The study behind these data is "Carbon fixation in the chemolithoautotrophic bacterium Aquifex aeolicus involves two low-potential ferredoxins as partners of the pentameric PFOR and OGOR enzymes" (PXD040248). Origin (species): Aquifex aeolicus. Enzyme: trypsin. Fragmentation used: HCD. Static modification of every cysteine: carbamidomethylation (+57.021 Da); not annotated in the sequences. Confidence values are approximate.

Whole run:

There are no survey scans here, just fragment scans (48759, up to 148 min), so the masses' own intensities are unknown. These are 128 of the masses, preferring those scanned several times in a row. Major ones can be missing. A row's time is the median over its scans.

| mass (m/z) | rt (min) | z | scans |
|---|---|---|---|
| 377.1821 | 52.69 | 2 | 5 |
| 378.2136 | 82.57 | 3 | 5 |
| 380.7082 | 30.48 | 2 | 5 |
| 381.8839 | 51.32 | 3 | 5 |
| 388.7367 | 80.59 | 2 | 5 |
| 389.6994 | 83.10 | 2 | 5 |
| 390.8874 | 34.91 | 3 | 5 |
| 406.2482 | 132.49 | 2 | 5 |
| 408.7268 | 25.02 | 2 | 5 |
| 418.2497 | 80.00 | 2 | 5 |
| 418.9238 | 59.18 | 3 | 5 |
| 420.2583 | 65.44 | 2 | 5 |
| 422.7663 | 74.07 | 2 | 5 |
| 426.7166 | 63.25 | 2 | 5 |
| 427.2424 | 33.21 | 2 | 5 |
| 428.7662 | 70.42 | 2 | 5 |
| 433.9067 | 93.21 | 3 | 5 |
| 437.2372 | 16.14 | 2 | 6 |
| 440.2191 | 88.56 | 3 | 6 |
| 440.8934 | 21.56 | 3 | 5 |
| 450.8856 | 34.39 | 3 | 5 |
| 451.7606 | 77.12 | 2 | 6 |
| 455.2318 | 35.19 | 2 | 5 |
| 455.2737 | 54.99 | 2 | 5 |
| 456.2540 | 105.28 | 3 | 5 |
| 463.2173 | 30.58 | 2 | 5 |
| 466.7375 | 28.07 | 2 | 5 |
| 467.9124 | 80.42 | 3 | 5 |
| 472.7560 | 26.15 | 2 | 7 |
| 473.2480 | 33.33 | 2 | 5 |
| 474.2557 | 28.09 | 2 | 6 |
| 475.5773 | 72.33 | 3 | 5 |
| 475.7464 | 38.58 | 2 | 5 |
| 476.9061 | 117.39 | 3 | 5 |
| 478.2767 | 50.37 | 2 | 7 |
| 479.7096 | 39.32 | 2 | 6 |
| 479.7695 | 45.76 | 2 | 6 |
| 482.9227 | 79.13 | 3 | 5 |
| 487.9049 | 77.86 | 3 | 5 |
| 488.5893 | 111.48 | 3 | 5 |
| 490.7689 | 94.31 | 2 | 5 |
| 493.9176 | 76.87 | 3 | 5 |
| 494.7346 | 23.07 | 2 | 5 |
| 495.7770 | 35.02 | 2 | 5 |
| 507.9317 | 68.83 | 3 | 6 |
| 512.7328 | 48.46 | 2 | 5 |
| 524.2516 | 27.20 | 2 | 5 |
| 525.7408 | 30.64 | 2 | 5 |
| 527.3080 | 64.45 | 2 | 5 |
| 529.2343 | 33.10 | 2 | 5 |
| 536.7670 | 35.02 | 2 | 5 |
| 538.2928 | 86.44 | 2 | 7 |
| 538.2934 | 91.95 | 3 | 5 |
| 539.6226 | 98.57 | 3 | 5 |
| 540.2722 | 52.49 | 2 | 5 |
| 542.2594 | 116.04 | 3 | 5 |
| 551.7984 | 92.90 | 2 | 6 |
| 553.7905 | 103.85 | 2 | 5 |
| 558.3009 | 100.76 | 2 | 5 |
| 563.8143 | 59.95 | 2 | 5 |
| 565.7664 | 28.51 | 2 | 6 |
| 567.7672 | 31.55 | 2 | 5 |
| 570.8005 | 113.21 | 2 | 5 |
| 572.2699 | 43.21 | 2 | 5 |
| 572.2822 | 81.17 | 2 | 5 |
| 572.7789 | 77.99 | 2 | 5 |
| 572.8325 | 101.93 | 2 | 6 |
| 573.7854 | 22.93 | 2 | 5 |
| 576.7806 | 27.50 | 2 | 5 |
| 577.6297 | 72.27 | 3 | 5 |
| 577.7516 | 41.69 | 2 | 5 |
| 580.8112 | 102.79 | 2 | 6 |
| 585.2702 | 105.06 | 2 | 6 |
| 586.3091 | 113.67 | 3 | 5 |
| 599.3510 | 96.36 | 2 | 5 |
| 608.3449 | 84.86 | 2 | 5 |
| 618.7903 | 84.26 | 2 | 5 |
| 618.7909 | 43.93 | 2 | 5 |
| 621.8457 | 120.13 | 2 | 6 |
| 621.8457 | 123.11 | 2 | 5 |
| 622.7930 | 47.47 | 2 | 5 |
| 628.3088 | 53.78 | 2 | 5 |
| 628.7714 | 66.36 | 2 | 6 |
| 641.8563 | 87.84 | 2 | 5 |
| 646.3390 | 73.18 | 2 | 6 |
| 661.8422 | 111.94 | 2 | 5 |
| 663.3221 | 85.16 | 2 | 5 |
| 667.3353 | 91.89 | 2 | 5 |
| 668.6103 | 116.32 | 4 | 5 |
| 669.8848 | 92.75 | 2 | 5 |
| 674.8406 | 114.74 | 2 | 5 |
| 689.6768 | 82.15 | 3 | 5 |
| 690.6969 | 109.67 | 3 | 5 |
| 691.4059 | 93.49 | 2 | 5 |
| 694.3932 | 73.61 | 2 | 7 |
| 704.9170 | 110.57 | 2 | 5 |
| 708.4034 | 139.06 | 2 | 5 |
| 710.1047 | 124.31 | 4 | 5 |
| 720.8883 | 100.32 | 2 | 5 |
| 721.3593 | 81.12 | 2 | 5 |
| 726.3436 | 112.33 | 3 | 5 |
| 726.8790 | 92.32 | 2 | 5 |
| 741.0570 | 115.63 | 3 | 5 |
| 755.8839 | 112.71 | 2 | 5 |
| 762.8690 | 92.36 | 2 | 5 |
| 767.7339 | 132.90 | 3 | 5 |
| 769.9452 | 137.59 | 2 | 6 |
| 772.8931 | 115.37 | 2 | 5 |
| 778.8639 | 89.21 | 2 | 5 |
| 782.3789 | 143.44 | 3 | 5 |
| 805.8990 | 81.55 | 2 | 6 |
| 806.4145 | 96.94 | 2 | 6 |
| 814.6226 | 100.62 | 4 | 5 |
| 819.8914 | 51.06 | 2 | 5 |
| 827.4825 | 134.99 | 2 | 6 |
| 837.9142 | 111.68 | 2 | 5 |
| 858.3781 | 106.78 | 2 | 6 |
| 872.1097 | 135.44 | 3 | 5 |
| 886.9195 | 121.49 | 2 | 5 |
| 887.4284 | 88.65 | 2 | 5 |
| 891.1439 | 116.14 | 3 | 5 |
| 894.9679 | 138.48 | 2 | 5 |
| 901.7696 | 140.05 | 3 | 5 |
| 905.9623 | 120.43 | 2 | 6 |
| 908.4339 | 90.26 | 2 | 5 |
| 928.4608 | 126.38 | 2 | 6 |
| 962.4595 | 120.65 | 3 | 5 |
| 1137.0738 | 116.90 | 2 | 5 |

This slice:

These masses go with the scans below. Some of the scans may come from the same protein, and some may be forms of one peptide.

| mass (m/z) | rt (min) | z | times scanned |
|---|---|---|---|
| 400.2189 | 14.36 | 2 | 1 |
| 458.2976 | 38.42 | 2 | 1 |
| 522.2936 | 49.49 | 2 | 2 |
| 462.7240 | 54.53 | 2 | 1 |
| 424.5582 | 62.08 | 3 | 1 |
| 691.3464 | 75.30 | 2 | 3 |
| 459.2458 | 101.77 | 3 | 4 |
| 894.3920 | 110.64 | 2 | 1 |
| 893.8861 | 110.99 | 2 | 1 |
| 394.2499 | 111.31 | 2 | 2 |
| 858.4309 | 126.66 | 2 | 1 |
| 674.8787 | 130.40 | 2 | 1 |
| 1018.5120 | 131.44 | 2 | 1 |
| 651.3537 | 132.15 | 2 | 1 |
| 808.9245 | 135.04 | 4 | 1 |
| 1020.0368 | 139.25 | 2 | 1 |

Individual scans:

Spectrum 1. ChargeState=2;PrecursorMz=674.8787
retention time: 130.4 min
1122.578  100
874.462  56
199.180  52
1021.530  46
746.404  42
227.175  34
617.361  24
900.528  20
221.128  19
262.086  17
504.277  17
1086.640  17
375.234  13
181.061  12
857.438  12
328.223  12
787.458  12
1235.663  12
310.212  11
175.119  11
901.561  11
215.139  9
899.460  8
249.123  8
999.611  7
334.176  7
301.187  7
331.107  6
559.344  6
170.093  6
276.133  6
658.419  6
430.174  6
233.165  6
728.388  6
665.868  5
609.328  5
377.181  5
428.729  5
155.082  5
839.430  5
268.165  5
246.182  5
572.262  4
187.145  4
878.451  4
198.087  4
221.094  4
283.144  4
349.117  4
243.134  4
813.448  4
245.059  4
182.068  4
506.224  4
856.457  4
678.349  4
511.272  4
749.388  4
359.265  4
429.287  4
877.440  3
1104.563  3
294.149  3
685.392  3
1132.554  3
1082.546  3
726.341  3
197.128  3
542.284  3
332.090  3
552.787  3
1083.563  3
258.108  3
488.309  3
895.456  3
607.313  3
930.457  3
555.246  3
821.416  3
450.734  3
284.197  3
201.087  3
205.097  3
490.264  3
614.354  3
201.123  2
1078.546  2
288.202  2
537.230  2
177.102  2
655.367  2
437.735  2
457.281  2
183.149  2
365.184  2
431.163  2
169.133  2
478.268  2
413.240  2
Peptide candidates:
1. ILTFQEIESLR	confident
From: Outer membrane protein assembly factor BamA (omp, O67326)
Peak assignments: 175.119 [y1]; 187.145 [internal LT-CO]; 197.128 [internal LT-H2O]; 199.180 [a2]; 201.123 [internal SL]; 215.139 [internal LT]; 221.128 [internal TF-CO]; 227.175 [b2]; 243.134 [internal EI]; 249.123 [internal TF]; 258.108 [internal QE]; 276.133 [internal FQ]; 288.202 [y2]; 310.212 [b3-H2O]; 328.223 [b3]; 375.234 [y3]; 377.181 [internal TFQ]; 428.729 [y7-H2O++]; 437.735 [y7++]; 457.281 [b4-H2O]; 490.264 [internal LTFQ]; 504.277 [y4]; 506.224 [internal TFQE]; 511.272 [y8++]; 552.787 [y9-H2O++]; 609.328 [y10-H2O++]; 617.361 [y5]; 665.868 [precursor-H2O++]; 728.388 [y6-H2O]; 746.404 [y6]; 856.457 [y7-H2O]; 857.438 [y7-NH3]; 874.462 [y7]; 1021.530 [y8]; 1104.563 [y9-H2O]; 1122.578 [y9]; 1235.663 [y10]

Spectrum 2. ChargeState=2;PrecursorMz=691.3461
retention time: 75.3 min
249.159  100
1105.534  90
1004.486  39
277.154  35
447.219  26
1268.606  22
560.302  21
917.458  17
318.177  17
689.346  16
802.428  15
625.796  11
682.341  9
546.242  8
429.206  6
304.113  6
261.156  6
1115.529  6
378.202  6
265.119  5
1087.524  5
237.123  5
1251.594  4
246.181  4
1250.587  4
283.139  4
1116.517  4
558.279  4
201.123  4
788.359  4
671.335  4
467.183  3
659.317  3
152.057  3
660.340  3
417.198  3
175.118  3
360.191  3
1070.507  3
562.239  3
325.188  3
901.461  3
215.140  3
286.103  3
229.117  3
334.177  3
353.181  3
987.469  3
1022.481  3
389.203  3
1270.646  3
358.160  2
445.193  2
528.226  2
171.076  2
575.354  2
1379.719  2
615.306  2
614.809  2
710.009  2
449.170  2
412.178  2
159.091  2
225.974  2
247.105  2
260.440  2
Peptide candidates:
1. IYTSDIEIEGNK	confident
From: Outer membrane protein assembly factor BamA (omp, O67326)
Peak assignments: 201.123 [internal DI-CO]; 229.117 [internal DI]; 237.123 [internal YT-CO]; 247.105 [internal YT-H2O]; 249.159 [a2]; 261.156 [y2]; 265.119 [internal YT]; 277.154 [b2]; 286.103 [internal TSD-H2O]; 304.113 [internal TSD]; 318.177 [y3]; 358.160 [internal DIE]; 360.191 [b3-H2O]; 378.202 [b3]; 417.198 [internal TSDI]; 429.206 [y4-H2O]; 445.193 [internal SDIE]; 447.219 [y4]; 560.302 [y5]; 625.796 [y11-H2O++]; 671.335 [y6-H2O]; 682.341 [precursor-H2O++]; 689.346 [y6]; 802.428 [y7]; 917.458 [y8]; 987.469 [y9-NH3]; 1004.486 [y9]; 1087.524 [y10-H2O]; 1105.534 [y10]; 1250.587 [y11-H2O]; 1251.594 [y11-H2O iso1]; 1268.606 [y11]

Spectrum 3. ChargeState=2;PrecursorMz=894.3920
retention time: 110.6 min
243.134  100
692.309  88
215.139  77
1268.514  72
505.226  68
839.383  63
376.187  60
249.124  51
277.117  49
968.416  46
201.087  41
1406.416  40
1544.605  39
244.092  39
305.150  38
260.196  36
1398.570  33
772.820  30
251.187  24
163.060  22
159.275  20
Peptide candidates:
1. IEFEGNEEFSDDDLK at M+1	fairly confident
From: Outer membrane protein assembly factor BamA (omp, O67326)
Peak assignments: 215.139 [a2]; 243.134 [b2]; 244.092 [internal NE]; 249.124 [internal EF-CO]; 260.196 [y2]; 277.117 [internal EF]; 692.309 [y6]; 772.820 [y13++]; 839.383 [y7]; 968.416 [y8]; 1268.514 [y11]

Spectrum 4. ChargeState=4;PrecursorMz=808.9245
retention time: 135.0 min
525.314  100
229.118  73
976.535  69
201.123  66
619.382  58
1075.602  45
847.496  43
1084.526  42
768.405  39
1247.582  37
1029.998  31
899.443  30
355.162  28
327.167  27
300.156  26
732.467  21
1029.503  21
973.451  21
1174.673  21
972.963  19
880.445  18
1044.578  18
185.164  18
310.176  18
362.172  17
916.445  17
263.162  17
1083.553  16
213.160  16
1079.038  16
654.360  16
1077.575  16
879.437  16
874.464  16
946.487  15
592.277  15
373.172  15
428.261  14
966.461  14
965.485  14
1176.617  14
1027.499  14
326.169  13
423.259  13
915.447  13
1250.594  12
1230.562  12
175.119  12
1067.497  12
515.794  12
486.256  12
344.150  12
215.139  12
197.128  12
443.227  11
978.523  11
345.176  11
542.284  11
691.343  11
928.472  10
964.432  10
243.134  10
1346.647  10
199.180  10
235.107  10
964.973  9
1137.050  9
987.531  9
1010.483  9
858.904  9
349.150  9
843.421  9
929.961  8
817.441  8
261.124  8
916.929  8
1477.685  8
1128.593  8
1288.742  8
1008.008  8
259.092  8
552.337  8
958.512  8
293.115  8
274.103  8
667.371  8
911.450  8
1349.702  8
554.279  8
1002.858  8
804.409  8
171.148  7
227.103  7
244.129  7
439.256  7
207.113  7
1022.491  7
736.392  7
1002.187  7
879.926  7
Peptide candidates:
1. VEAYEEDQNKN(+0.98)GKPEVILVVEDLPVIYK at M+1	leaning
2. VEAYEEDQN(+0.98)KNGKPEVILVVEDLPVIYK at M+1	doubtful
From: Outer membrane protein assembly factor BamA (omp, O67326)
Peak assignments under the best match: 201.123 [a2]; 229.118 [b2]; 300.156 [b3]; 310.176 [y2]; 326.169 [internal PEV]; 423.259 [y3]; 439.256 [internal PEVI]; 552.337 [internal PEVIL]; 619.382 [y5]; 732.467 [y6]; 804.409 [precursor-NH3++++]; 847.496 [y7]; 972.963 [b17++]; 976.535 [y8]; 1029.503 [b18++]; 1029.998 [b18++ iso1]; 1075.602 [y9]; 1079.038 [b19++]; 1174.673 [y10]

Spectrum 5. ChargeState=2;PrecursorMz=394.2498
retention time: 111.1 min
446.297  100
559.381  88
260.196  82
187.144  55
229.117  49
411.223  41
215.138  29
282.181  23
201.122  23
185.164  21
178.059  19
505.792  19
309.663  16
Peptide candidates:
1. EVSVLLK	leaning
From: Outer membrane protein assembly factor BamA (omp, O67326), if the peptide is right
Peak assignments: 201.122 [a2]; 229.117 [b2]; 260.196 [y2]; 559.381 [y5]

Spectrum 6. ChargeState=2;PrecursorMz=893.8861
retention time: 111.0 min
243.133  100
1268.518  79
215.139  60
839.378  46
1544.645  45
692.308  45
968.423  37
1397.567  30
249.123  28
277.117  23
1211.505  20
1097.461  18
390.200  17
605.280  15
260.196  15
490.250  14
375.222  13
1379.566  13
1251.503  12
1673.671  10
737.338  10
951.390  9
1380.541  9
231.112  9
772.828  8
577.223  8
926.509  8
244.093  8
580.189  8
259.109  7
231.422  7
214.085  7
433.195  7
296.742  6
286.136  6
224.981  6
Peptide candidates:
1. IEFEGNEEFSDDDLK	confident
From: Outer membrane protein assembly factor BamA (omp, O67326)
Peak assignments: 215.139 [a2]; 243.133 [b2]; 244.093 [internal NE]; 249.123 [internal EF-CO]; 259.109 [internal EF-H2O]; 260.196 [y2]; 277.117 [internal EF]; 375.222 [y3]; 390.200 [b3]; 490.250 [y4]; 605.280 [y5]; 692.308 [y6]; 772.828 [y13++]; 839.378 [y7]; 951.390 [y8-NH3]; 968.423 [y8]; 1097.461 [y9]; 1211.505 [y10]; 1251.503 [y11-NH3]; 1268.518 [y11]; 1379.566 [y12-H2O]; 1380.541 [y12-NH3]; 1397.567 [y12]; 1544.645 [y13]; 1673.671 [y14]

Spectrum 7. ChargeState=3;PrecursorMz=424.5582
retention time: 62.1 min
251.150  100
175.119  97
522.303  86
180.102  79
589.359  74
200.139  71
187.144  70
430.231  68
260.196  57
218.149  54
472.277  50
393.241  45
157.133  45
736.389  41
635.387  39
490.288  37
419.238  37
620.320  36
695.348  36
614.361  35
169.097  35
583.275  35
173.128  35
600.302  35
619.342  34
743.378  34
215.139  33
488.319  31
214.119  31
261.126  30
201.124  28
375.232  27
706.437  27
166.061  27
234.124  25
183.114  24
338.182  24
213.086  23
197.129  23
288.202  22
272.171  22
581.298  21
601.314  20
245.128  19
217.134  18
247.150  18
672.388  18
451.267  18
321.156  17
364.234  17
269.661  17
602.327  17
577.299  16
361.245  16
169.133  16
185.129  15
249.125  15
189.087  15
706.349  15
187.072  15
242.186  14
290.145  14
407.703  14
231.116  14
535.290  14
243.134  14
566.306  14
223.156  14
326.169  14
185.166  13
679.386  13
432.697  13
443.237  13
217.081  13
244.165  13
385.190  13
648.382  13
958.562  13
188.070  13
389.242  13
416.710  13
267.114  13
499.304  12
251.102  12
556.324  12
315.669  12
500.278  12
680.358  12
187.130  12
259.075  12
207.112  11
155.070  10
Peptide candidates:
1. LHPAFSEETLK	confident
From: Outer membrane protein assembly factor BamA (omp, O67326)
Peak assignments: 223.156 [a2]; 242.186 [y2-H2O]; 251.150 [b2]; 260.196 [y2]; 361.245 [y3]; 419.238 [b4]; 472.277 [y4-H2O]; 490.288 [y4]; 566.306 [b5]; 601.314 [y5-H2O]; 619.342 [y5]; 706.349 [y6]
Probably co-isolated: AAALALYR [z=2] - 175.119 [y1]; 214.119 [b3]; 338.182 [y2]; 451.267 [y3]; 522.303 [y4]; 635.387 [y5]

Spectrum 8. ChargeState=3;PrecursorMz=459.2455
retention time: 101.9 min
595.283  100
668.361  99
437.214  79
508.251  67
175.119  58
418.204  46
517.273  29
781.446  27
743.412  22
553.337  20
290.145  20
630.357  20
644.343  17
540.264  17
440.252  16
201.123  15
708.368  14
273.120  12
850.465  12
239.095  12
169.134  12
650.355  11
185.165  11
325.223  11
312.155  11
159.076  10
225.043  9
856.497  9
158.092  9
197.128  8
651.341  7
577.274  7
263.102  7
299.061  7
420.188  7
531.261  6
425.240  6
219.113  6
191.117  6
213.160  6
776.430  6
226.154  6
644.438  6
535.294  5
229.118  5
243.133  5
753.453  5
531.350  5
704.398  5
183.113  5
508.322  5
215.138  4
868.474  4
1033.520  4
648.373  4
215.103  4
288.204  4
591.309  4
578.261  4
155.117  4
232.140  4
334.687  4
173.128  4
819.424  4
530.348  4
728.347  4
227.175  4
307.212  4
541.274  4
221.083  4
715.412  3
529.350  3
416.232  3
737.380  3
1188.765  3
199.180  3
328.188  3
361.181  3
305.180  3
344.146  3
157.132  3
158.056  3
Peptide candidates:
1. KPVDLDLSAFDR	confident
From: Outer membrane protein assembly factor BamA (omp, O67326)
Peak assignments: 158.092 [y1-NH3]; 159.076 [internal SA]; 169.134 [internal PV-CO]; 173.128 [internal LS-CO]; 175.119 [y1]; 183.113 [internal LS-H2O]; 197.128 [internal PV]; 201.123 [internal LS]; 215.103 [internal VD]; 219.113 [y3++]; 226.154 [b2]; 229.118 [internal DL]; 263.102 [internal FD]; 273.120 [y2-NH3]; 290.145 [y2]; 307.212 [b3-H2O]; 312.155 [internal PVD]; 325.223 [b3]; 328.188 [internal VDL]; 334.687 [b6++]; 344.146 [internal DLD]; 420.188 [y3-NH3]; 425.240 [internal PVDL]; 437.214 [y3]; 440.252 [b4]; 508.251 [y4]; 540.264 [internal PVDLD]; 553.337 [b5]; 577.274 [y5-H2O]; 578.261 [y5-NH3]; 595.283 [y5]; 650.355 [b6-H2O]; 651.341 [b6-NH3]; 668.361 [b6]; 708.368 [y6]; 753.453 [a7]; 781.446 [b7]; 850.465 [b8-H2O]; 868.474 [b8]
Probably co-isolated: ATDAQIGALVMGTK [z=3] - 305.180 [y3]; 535.294 [y5]; 648.373 [y6]; 776.430 [y8]

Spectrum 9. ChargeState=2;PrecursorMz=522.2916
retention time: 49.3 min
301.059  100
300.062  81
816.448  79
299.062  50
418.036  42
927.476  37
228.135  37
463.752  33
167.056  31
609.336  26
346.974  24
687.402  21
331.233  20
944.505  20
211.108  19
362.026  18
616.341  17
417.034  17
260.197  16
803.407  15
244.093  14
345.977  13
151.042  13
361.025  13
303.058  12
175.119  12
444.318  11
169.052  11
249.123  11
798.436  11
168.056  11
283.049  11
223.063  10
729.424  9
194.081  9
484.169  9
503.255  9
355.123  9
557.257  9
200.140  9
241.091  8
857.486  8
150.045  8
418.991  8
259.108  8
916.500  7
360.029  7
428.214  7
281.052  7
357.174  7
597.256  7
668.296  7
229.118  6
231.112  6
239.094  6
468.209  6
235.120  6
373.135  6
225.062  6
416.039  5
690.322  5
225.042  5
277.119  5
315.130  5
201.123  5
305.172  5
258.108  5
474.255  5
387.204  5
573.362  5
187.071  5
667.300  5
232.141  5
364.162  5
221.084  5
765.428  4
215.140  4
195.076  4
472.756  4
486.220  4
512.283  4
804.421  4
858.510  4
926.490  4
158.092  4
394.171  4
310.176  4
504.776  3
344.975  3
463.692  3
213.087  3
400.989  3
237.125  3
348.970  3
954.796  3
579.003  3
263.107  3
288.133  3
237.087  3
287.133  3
Peptide candidates:
1. VQENELALK	confident
From: Outer membrane protein assembly factor BamA (omp, O67326)
Peak assignments: 200.140 [a2]; 211.108 [b2-NH3]; 228.135 [b2]; 260.197 [y2]; 331.233 [y3]; 355.123 [internal ENE-H2O]; 357.174 [b3]; 373.135 [internal ENE]; 428.214 [internal NELA]; 444.318 [y4]; 463.752 [y8-H2O++]; 472.756 [y8++]; 486.220 [internal ENEL]; 573.362 [y5]; 687.402 [y6]; 798.436 [y7-H2O]; 816.448 [y7]; 926.490 [y8-H2O]; 927.476 [y8-NH3]; 944.505 [y8]

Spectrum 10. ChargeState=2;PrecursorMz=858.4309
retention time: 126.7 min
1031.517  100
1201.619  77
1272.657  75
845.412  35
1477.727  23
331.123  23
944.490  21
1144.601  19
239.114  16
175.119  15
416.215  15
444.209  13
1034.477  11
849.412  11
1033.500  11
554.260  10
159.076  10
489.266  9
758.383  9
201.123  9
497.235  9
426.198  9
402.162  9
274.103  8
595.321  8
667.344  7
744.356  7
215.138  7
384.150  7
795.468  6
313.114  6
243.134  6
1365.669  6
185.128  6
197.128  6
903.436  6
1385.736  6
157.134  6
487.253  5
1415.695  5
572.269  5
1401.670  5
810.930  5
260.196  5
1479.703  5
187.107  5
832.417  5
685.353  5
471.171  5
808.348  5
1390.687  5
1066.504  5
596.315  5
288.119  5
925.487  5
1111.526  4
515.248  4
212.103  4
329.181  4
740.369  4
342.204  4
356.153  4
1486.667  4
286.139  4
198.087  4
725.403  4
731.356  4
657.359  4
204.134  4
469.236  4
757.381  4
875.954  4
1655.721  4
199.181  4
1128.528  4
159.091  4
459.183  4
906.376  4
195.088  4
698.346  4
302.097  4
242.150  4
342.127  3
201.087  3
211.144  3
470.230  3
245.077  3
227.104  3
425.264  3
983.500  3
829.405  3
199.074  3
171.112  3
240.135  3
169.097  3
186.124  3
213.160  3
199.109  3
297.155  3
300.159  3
Peptide candidates:
1. GTGDIAGISVSYGSLYR	confident
From: Outer membrane protein assembly factor BamA (omp, O67326)
Peak assignments: 157.134 [internal IA-CO]; 159.076 [b2]; 169.097 [internal SV-H2O]; 171.112 [internal GI]; 175.119 [y1]; 185.128 [internal IA]; 187.107 [internal SV]; 198.087 [b3-H2O]; 201.123 [internal IS]; 242.150 [internal IAG]; 274.103 [internal TGD]; 286.139 [internal GDI]; 313.114 [b4-H2O]; 329.181 [internal AGIS]; 331.123 [b4]; 416.215 [a5]; 426.198 [b5-H2O]; 444.209 [b5]; 487.253 [a6]; 497.235 [b6-H2O]; 515.248 [b6]; 554.260 [b7-H2O]; 572.269 [b7]; 595.321 [y5]; 657.359 [a8]; 667.344 [b8-H2O]; 685.353 [b8]; 740.369 [y6-H2O]; 758.383 [y6]; 845.412 [y7]; 944.490 [y8]; 1031.517 [y9]; 1144.601 [y10]; 1201.619 [y11]; 1272.657 [y12]; 1385.736 [y13]

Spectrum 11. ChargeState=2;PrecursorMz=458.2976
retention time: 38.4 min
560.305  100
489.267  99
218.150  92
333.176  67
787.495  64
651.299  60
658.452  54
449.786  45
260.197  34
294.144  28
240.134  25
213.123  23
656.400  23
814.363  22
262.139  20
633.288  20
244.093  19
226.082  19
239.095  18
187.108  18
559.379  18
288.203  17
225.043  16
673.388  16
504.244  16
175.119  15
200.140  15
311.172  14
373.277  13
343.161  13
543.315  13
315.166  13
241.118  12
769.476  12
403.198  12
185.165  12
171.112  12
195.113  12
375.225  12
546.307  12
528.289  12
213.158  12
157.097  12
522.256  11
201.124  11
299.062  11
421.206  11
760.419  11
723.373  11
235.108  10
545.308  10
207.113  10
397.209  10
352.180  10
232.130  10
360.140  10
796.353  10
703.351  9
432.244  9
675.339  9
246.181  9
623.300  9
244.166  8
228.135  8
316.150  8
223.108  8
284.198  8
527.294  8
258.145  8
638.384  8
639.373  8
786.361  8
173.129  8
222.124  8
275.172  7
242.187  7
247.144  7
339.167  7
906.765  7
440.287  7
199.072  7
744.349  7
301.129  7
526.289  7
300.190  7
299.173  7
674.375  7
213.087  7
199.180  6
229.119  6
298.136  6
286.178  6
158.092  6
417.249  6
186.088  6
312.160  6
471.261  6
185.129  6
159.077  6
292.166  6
Peptide candidates:
1. KEVSVLLK	confident
From: Outer membrane protein assembly factor BamA (omp, O67326)
Peak assignments: 240.134 [b2-H2O]; 241.118 [b2-NH3]; 242.187 [y2-H2O]; 258.145 [b2]; 260.197 [y2]; 286.178 [internal VSV]; 300.190 [internal SVL]; 316.150 [internal EVS]; 373.277 [y3]; 449.786 [precursor-NH3++]; 526.289 [b5-NH3]; 543.315 [b5]; 559.379 [y5]; 638.384 [b6-H2O]; 639.373 [b6-NH3]; 656.400 [b6]; 658.452 [y6]; 769.476 [b7]; 787.495 [y7]

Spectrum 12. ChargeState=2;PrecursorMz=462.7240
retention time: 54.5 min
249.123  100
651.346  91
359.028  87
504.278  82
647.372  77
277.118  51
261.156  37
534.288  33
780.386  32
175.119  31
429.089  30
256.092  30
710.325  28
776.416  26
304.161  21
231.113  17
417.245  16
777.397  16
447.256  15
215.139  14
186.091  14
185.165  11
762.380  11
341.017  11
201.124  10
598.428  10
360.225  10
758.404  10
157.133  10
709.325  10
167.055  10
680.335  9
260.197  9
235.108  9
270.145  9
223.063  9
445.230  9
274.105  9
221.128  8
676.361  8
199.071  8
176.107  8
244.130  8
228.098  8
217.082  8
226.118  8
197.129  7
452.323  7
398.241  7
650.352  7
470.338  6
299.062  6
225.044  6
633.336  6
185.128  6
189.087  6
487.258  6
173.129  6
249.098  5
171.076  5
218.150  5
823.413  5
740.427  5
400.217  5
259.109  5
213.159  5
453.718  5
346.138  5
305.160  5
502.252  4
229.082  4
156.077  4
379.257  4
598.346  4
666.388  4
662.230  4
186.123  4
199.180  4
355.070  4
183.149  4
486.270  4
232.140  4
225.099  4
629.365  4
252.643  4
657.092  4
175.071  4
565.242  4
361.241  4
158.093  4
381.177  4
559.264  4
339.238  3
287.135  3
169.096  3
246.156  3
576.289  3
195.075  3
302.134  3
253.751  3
Peptide candidates:
1. GSEFSLER	confident
From: Outer membrane protein assembly factor BamA (omp, O67326)
Peak assignments: 158.093 [y1-NH3]; 175.119 [y1]; 244.130 [y4-NH3++]; 252.643 [y4++]; 256.092 [b3-H2O]; 274.105 [b3]; 287.135 [y2-NH3]; 304.161 [y2]; 400.217 [y3-NH3]; 417.245 [y3]; 453.718 [precursor-H2O++]; 486.270 [y4-H2O]; 487.258 [y4-NH3]; 504.278 [y4]; 633.336 [y5-H2O]; 651.346 [y5]; 762.380 [y6-H2O]; 780.386 [y6]
Probably co-isolated: FELSSVNK [z=2] - 261.156 [y2]; 277.118 [b2]; 360.225 [y3]; 447.256 [y4]; 534.288 [y5]; 647.372 [y6]; 776.416 [y7]

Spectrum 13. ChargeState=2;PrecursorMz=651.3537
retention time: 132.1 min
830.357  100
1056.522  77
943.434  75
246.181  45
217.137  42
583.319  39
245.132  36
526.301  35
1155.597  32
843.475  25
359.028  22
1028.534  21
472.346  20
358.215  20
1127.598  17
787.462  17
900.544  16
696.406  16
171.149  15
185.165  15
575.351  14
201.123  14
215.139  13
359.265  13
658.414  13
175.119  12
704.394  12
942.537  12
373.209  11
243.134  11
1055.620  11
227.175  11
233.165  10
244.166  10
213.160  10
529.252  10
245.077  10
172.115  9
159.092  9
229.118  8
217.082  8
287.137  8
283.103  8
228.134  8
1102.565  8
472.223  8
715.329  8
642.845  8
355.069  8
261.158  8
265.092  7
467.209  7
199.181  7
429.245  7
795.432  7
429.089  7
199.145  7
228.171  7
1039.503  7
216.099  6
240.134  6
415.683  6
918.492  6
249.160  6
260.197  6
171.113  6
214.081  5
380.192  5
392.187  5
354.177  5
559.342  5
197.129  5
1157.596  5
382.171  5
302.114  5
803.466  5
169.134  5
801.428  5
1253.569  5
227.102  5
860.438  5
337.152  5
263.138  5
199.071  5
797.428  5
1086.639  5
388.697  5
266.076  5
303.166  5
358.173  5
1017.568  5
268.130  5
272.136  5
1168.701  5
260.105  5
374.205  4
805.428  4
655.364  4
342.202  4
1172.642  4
Peptide candidates:
1. RDAWWDLLVK	confident
From: Outer membrane protein assembly factor BamA (omp, O67326)
Peak assignments: 159.092 [imm(W)]; 228.171 [y2-H2O]; 246.181 [y2]; 272.136 [b2]; 342.202 [internal DLL]; 358.173 [b5++]; 359.265 [y3]; 415.683 [b6++]; 472.223 [b7++]; 472.346 [y4]; 529.252 [b4]; 642.845 [precursor-NH3++]; 715.329 [b5]; 830.357 [b6]; 943.434 [b7]; 1028.534 [a8]; 1039.503 [b8-NH3]; 1056.522 [b8]; 1127.598 [y9-H2O]; 1155.597 [b9]
Probably co-isolated: MILVFLGPPGAGK [z=2] - 245.132 [b2]; 358.215 [b3]; 429.245 [y5]; 526.301 [y6]; 583.319 [y7]; 696.406 [y8]; 843.475 [y9]; 942.537 [y10]; 1055.620 [y11]; 1168.701 [y12]

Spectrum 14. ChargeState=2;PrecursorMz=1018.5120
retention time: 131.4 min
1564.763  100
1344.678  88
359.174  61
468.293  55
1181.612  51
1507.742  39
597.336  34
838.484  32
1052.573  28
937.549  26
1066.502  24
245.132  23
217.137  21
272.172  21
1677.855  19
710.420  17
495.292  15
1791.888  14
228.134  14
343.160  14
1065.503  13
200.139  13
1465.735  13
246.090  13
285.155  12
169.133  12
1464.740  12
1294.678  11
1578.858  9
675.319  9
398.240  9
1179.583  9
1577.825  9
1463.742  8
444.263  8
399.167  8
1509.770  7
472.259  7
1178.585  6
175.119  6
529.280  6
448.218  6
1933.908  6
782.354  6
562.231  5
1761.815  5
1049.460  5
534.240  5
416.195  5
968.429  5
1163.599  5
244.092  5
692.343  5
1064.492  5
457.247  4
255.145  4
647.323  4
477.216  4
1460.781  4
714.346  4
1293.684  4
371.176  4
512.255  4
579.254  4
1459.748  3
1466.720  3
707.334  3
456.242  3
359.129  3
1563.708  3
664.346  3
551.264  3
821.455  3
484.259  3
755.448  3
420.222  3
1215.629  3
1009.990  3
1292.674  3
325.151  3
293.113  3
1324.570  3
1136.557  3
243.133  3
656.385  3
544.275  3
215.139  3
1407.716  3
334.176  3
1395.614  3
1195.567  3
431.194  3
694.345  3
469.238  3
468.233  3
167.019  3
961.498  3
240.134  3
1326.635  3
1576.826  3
Peptide candidates:
1. IMNLGYYEDVQIEPVPR	confident
From: Outer membrane protein assembly factor BamA (omp, O67326)
Peak assignments: 175.119 [y1]; 200.139 [internal NL-CO]; 215.139 [internal IE-CO]; 217.137 [a2]; 228.134 [internal NL]; 243.133 [internal IE]; 245.132 [b2]; 246.090 [internal MN]; 255.145 [y2-NH3]; 272.172 [y2]; 285.155 [internal NLG]; 293.113 [internal YE]; 334.176 [internal LGY]; 343.160 [internal DVQ]; 359.174 [b3]; 416.195 [internal MNLG]; 444.263 [a4]; 448.218 [internal NLGY]; 456.242 [internal DVQI]; 468.293 [y4]; 472.259 [b4]; 512.255 [b5-NH3]; 529.280 [b5]; 597.336 [y5]; 664.346 [a6]; 675.319 [b6-NH3]; 692.343 [b6]; 710.420 [y6]; 821.455 [y7-NH3]; 838.484 [y7]; 937.549 [y8]; 1009.990 [precursor-NH3++]; 1052.573 [y9]; 1163.599 [y10-H2O]; 1181.612 [y10]; 1344.678 [y11]; 1507.742 [y12]; 1564.763 [y13]; 1677.855 [y14]; 1791.888 [y15]

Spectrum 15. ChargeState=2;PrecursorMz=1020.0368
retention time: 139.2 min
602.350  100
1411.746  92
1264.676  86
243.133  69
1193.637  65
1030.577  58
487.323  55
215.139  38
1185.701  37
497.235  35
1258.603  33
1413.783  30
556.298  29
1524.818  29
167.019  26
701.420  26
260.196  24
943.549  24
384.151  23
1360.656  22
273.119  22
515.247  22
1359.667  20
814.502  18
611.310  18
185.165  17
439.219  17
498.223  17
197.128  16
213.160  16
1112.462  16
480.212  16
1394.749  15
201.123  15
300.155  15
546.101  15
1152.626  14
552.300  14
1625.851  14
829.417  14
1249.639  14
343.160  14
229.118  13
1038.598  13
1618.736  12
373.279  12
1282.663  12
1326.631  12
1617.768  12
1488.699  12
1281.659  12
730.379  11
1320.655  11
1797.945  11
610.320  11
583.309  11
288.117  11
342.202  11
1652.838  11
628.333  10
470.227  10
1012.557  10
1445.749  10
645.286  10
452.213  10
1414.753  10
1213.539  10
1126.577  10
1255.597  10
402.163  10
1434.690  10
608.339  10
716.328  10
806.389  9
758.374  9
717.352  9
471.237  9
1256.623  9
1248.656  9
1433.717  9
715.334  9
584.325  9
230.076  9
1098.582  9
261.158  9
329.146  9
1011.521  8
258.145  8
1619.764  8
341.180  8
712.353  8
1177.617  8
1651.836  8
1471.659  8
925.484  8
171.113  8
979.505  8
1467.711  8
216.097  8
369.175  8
Peptide candidates:
1. IEGNTLFAYSELVDNILK	confident
From: Outer membrane protein assembly factor BamA (omp, O67326)
Peak assignments: 185.165 [internal LV-CO]; 213.160 [internal LV]; 215.139 [a2]; 216.097 [internal NT]; 230.076 [internal DN]; 243.133 [b2]; 260.196 [y2]; 261.158 [internal LF]; 273.119 [internal GNT]; 300.155 [b3]; 329.146 [internal VDN]; 342.202 [internal ELV]; 343.160 [internal DNI]; 373.279 [y3]; 402.163 [internal EGNT]; 487.323 [y4]; 497.235 [b5-H2O]; 498.223 [b5-NH3]; 515.247 [b5]; 602.350 [y5]; 610.320 [b6-H2O]; 611.310 [b6-NH3]; 628.333 [b6]; 701.420 [y6]; 758.374 [b7-NH3]; 814.502 [y7]; 829.417 [b8-NH3]; 943.549 [y8]; 1011.521 [precursor-NH3++]; 1012.557 [y9-H2O]; 1030.577 [y9]; 1193.637 [y10]; 1264.676 [y11]; 1320.655 [b12-H2O]; 1411.746 [y12]; 1524.818 [y13]

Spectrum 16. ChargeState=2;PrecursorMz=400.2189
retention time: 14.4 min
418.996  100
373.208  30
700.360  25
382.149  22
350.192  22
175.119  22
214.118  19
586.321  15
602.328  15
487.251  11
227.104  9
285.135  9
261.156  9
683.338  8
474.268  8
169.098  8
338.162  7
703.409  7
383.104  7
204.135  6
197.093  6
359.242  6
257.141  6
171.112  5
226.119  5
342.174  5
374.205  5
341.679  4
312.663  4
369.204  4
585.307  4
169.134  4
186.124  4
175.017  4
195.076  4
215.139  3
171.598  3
Peptide candidates:
1. VNVNPEK	confident
From: Outer membrane protein assembly factor BamA (omp, O67326)
Peak assignments: 186.124 [a2]; 197.093 [b2-NH3]; 214.118 [b2]; 341.679 [y6-H2O++]; 342.174 [y6-NH3++]; 373.208 [y3]; 487.251 [y4]; 586.321 [y5]; 683.338 [y6-NH3]; 700.360 [y6]

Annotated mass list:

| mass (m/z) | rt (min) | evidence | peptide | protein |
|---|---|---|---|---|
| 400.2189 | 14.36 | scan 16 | VNVNPEK | omp |
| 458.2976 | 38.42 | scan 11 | KEVSVLLK | omp |
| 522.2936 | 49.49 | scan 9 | VQENELALK | omp |
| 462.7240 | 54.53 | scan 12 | GSEFSLER | omp |
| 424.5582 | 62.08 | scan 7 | LHPAFSEETLK | omp |
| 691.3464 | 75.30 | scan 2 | IYTSDIEIEGNK | omp |
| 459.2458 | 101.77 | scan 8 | KPVDLDLSAFDR | omp |
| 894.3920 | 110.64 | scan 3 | IEFEGNEEFSDDDLK at M+1 | omp |
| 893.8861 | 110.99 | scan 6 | IEFEGNEEFSDDDLK | omp |
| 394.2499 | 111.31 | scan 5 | EVSVLLK (uncertain) | omp, if the peptide is right |
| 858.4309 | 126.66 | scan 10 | GTGDIAGISVSYGSLYR | omp |
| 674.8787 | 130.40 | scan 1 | ILTFQEIESLR | omp |
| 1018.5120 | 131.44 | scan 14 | IMNLGYYEDVQIEPVPR | omp |
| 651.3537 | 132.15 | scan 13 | RDAWWDLLVK | omp |
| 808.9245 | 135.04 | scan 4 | VEAYEEDQNKN(+0.98)GKPEVILVVEDLPVIYK at M+1 (uncertain) | omp |
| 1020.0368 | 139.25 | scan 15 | IEGNTLFAYSELVDNILK | omp |

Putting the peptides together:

- Scans 1, 2, 3, 4, 6, 7, 8, 9, 10, 11, 12, 13, 14, 15 and 16: 14 peptides of Outer membrane protein assembly factor BamA (omp, O67326). These scans cover residues 45-52, 69-111, 153-163, 203-214, 237-247, 297-314, 353-367, 398-406, 416-442, 476-492 and 506-517 of its 778 residues. Scan 5 may belong here too.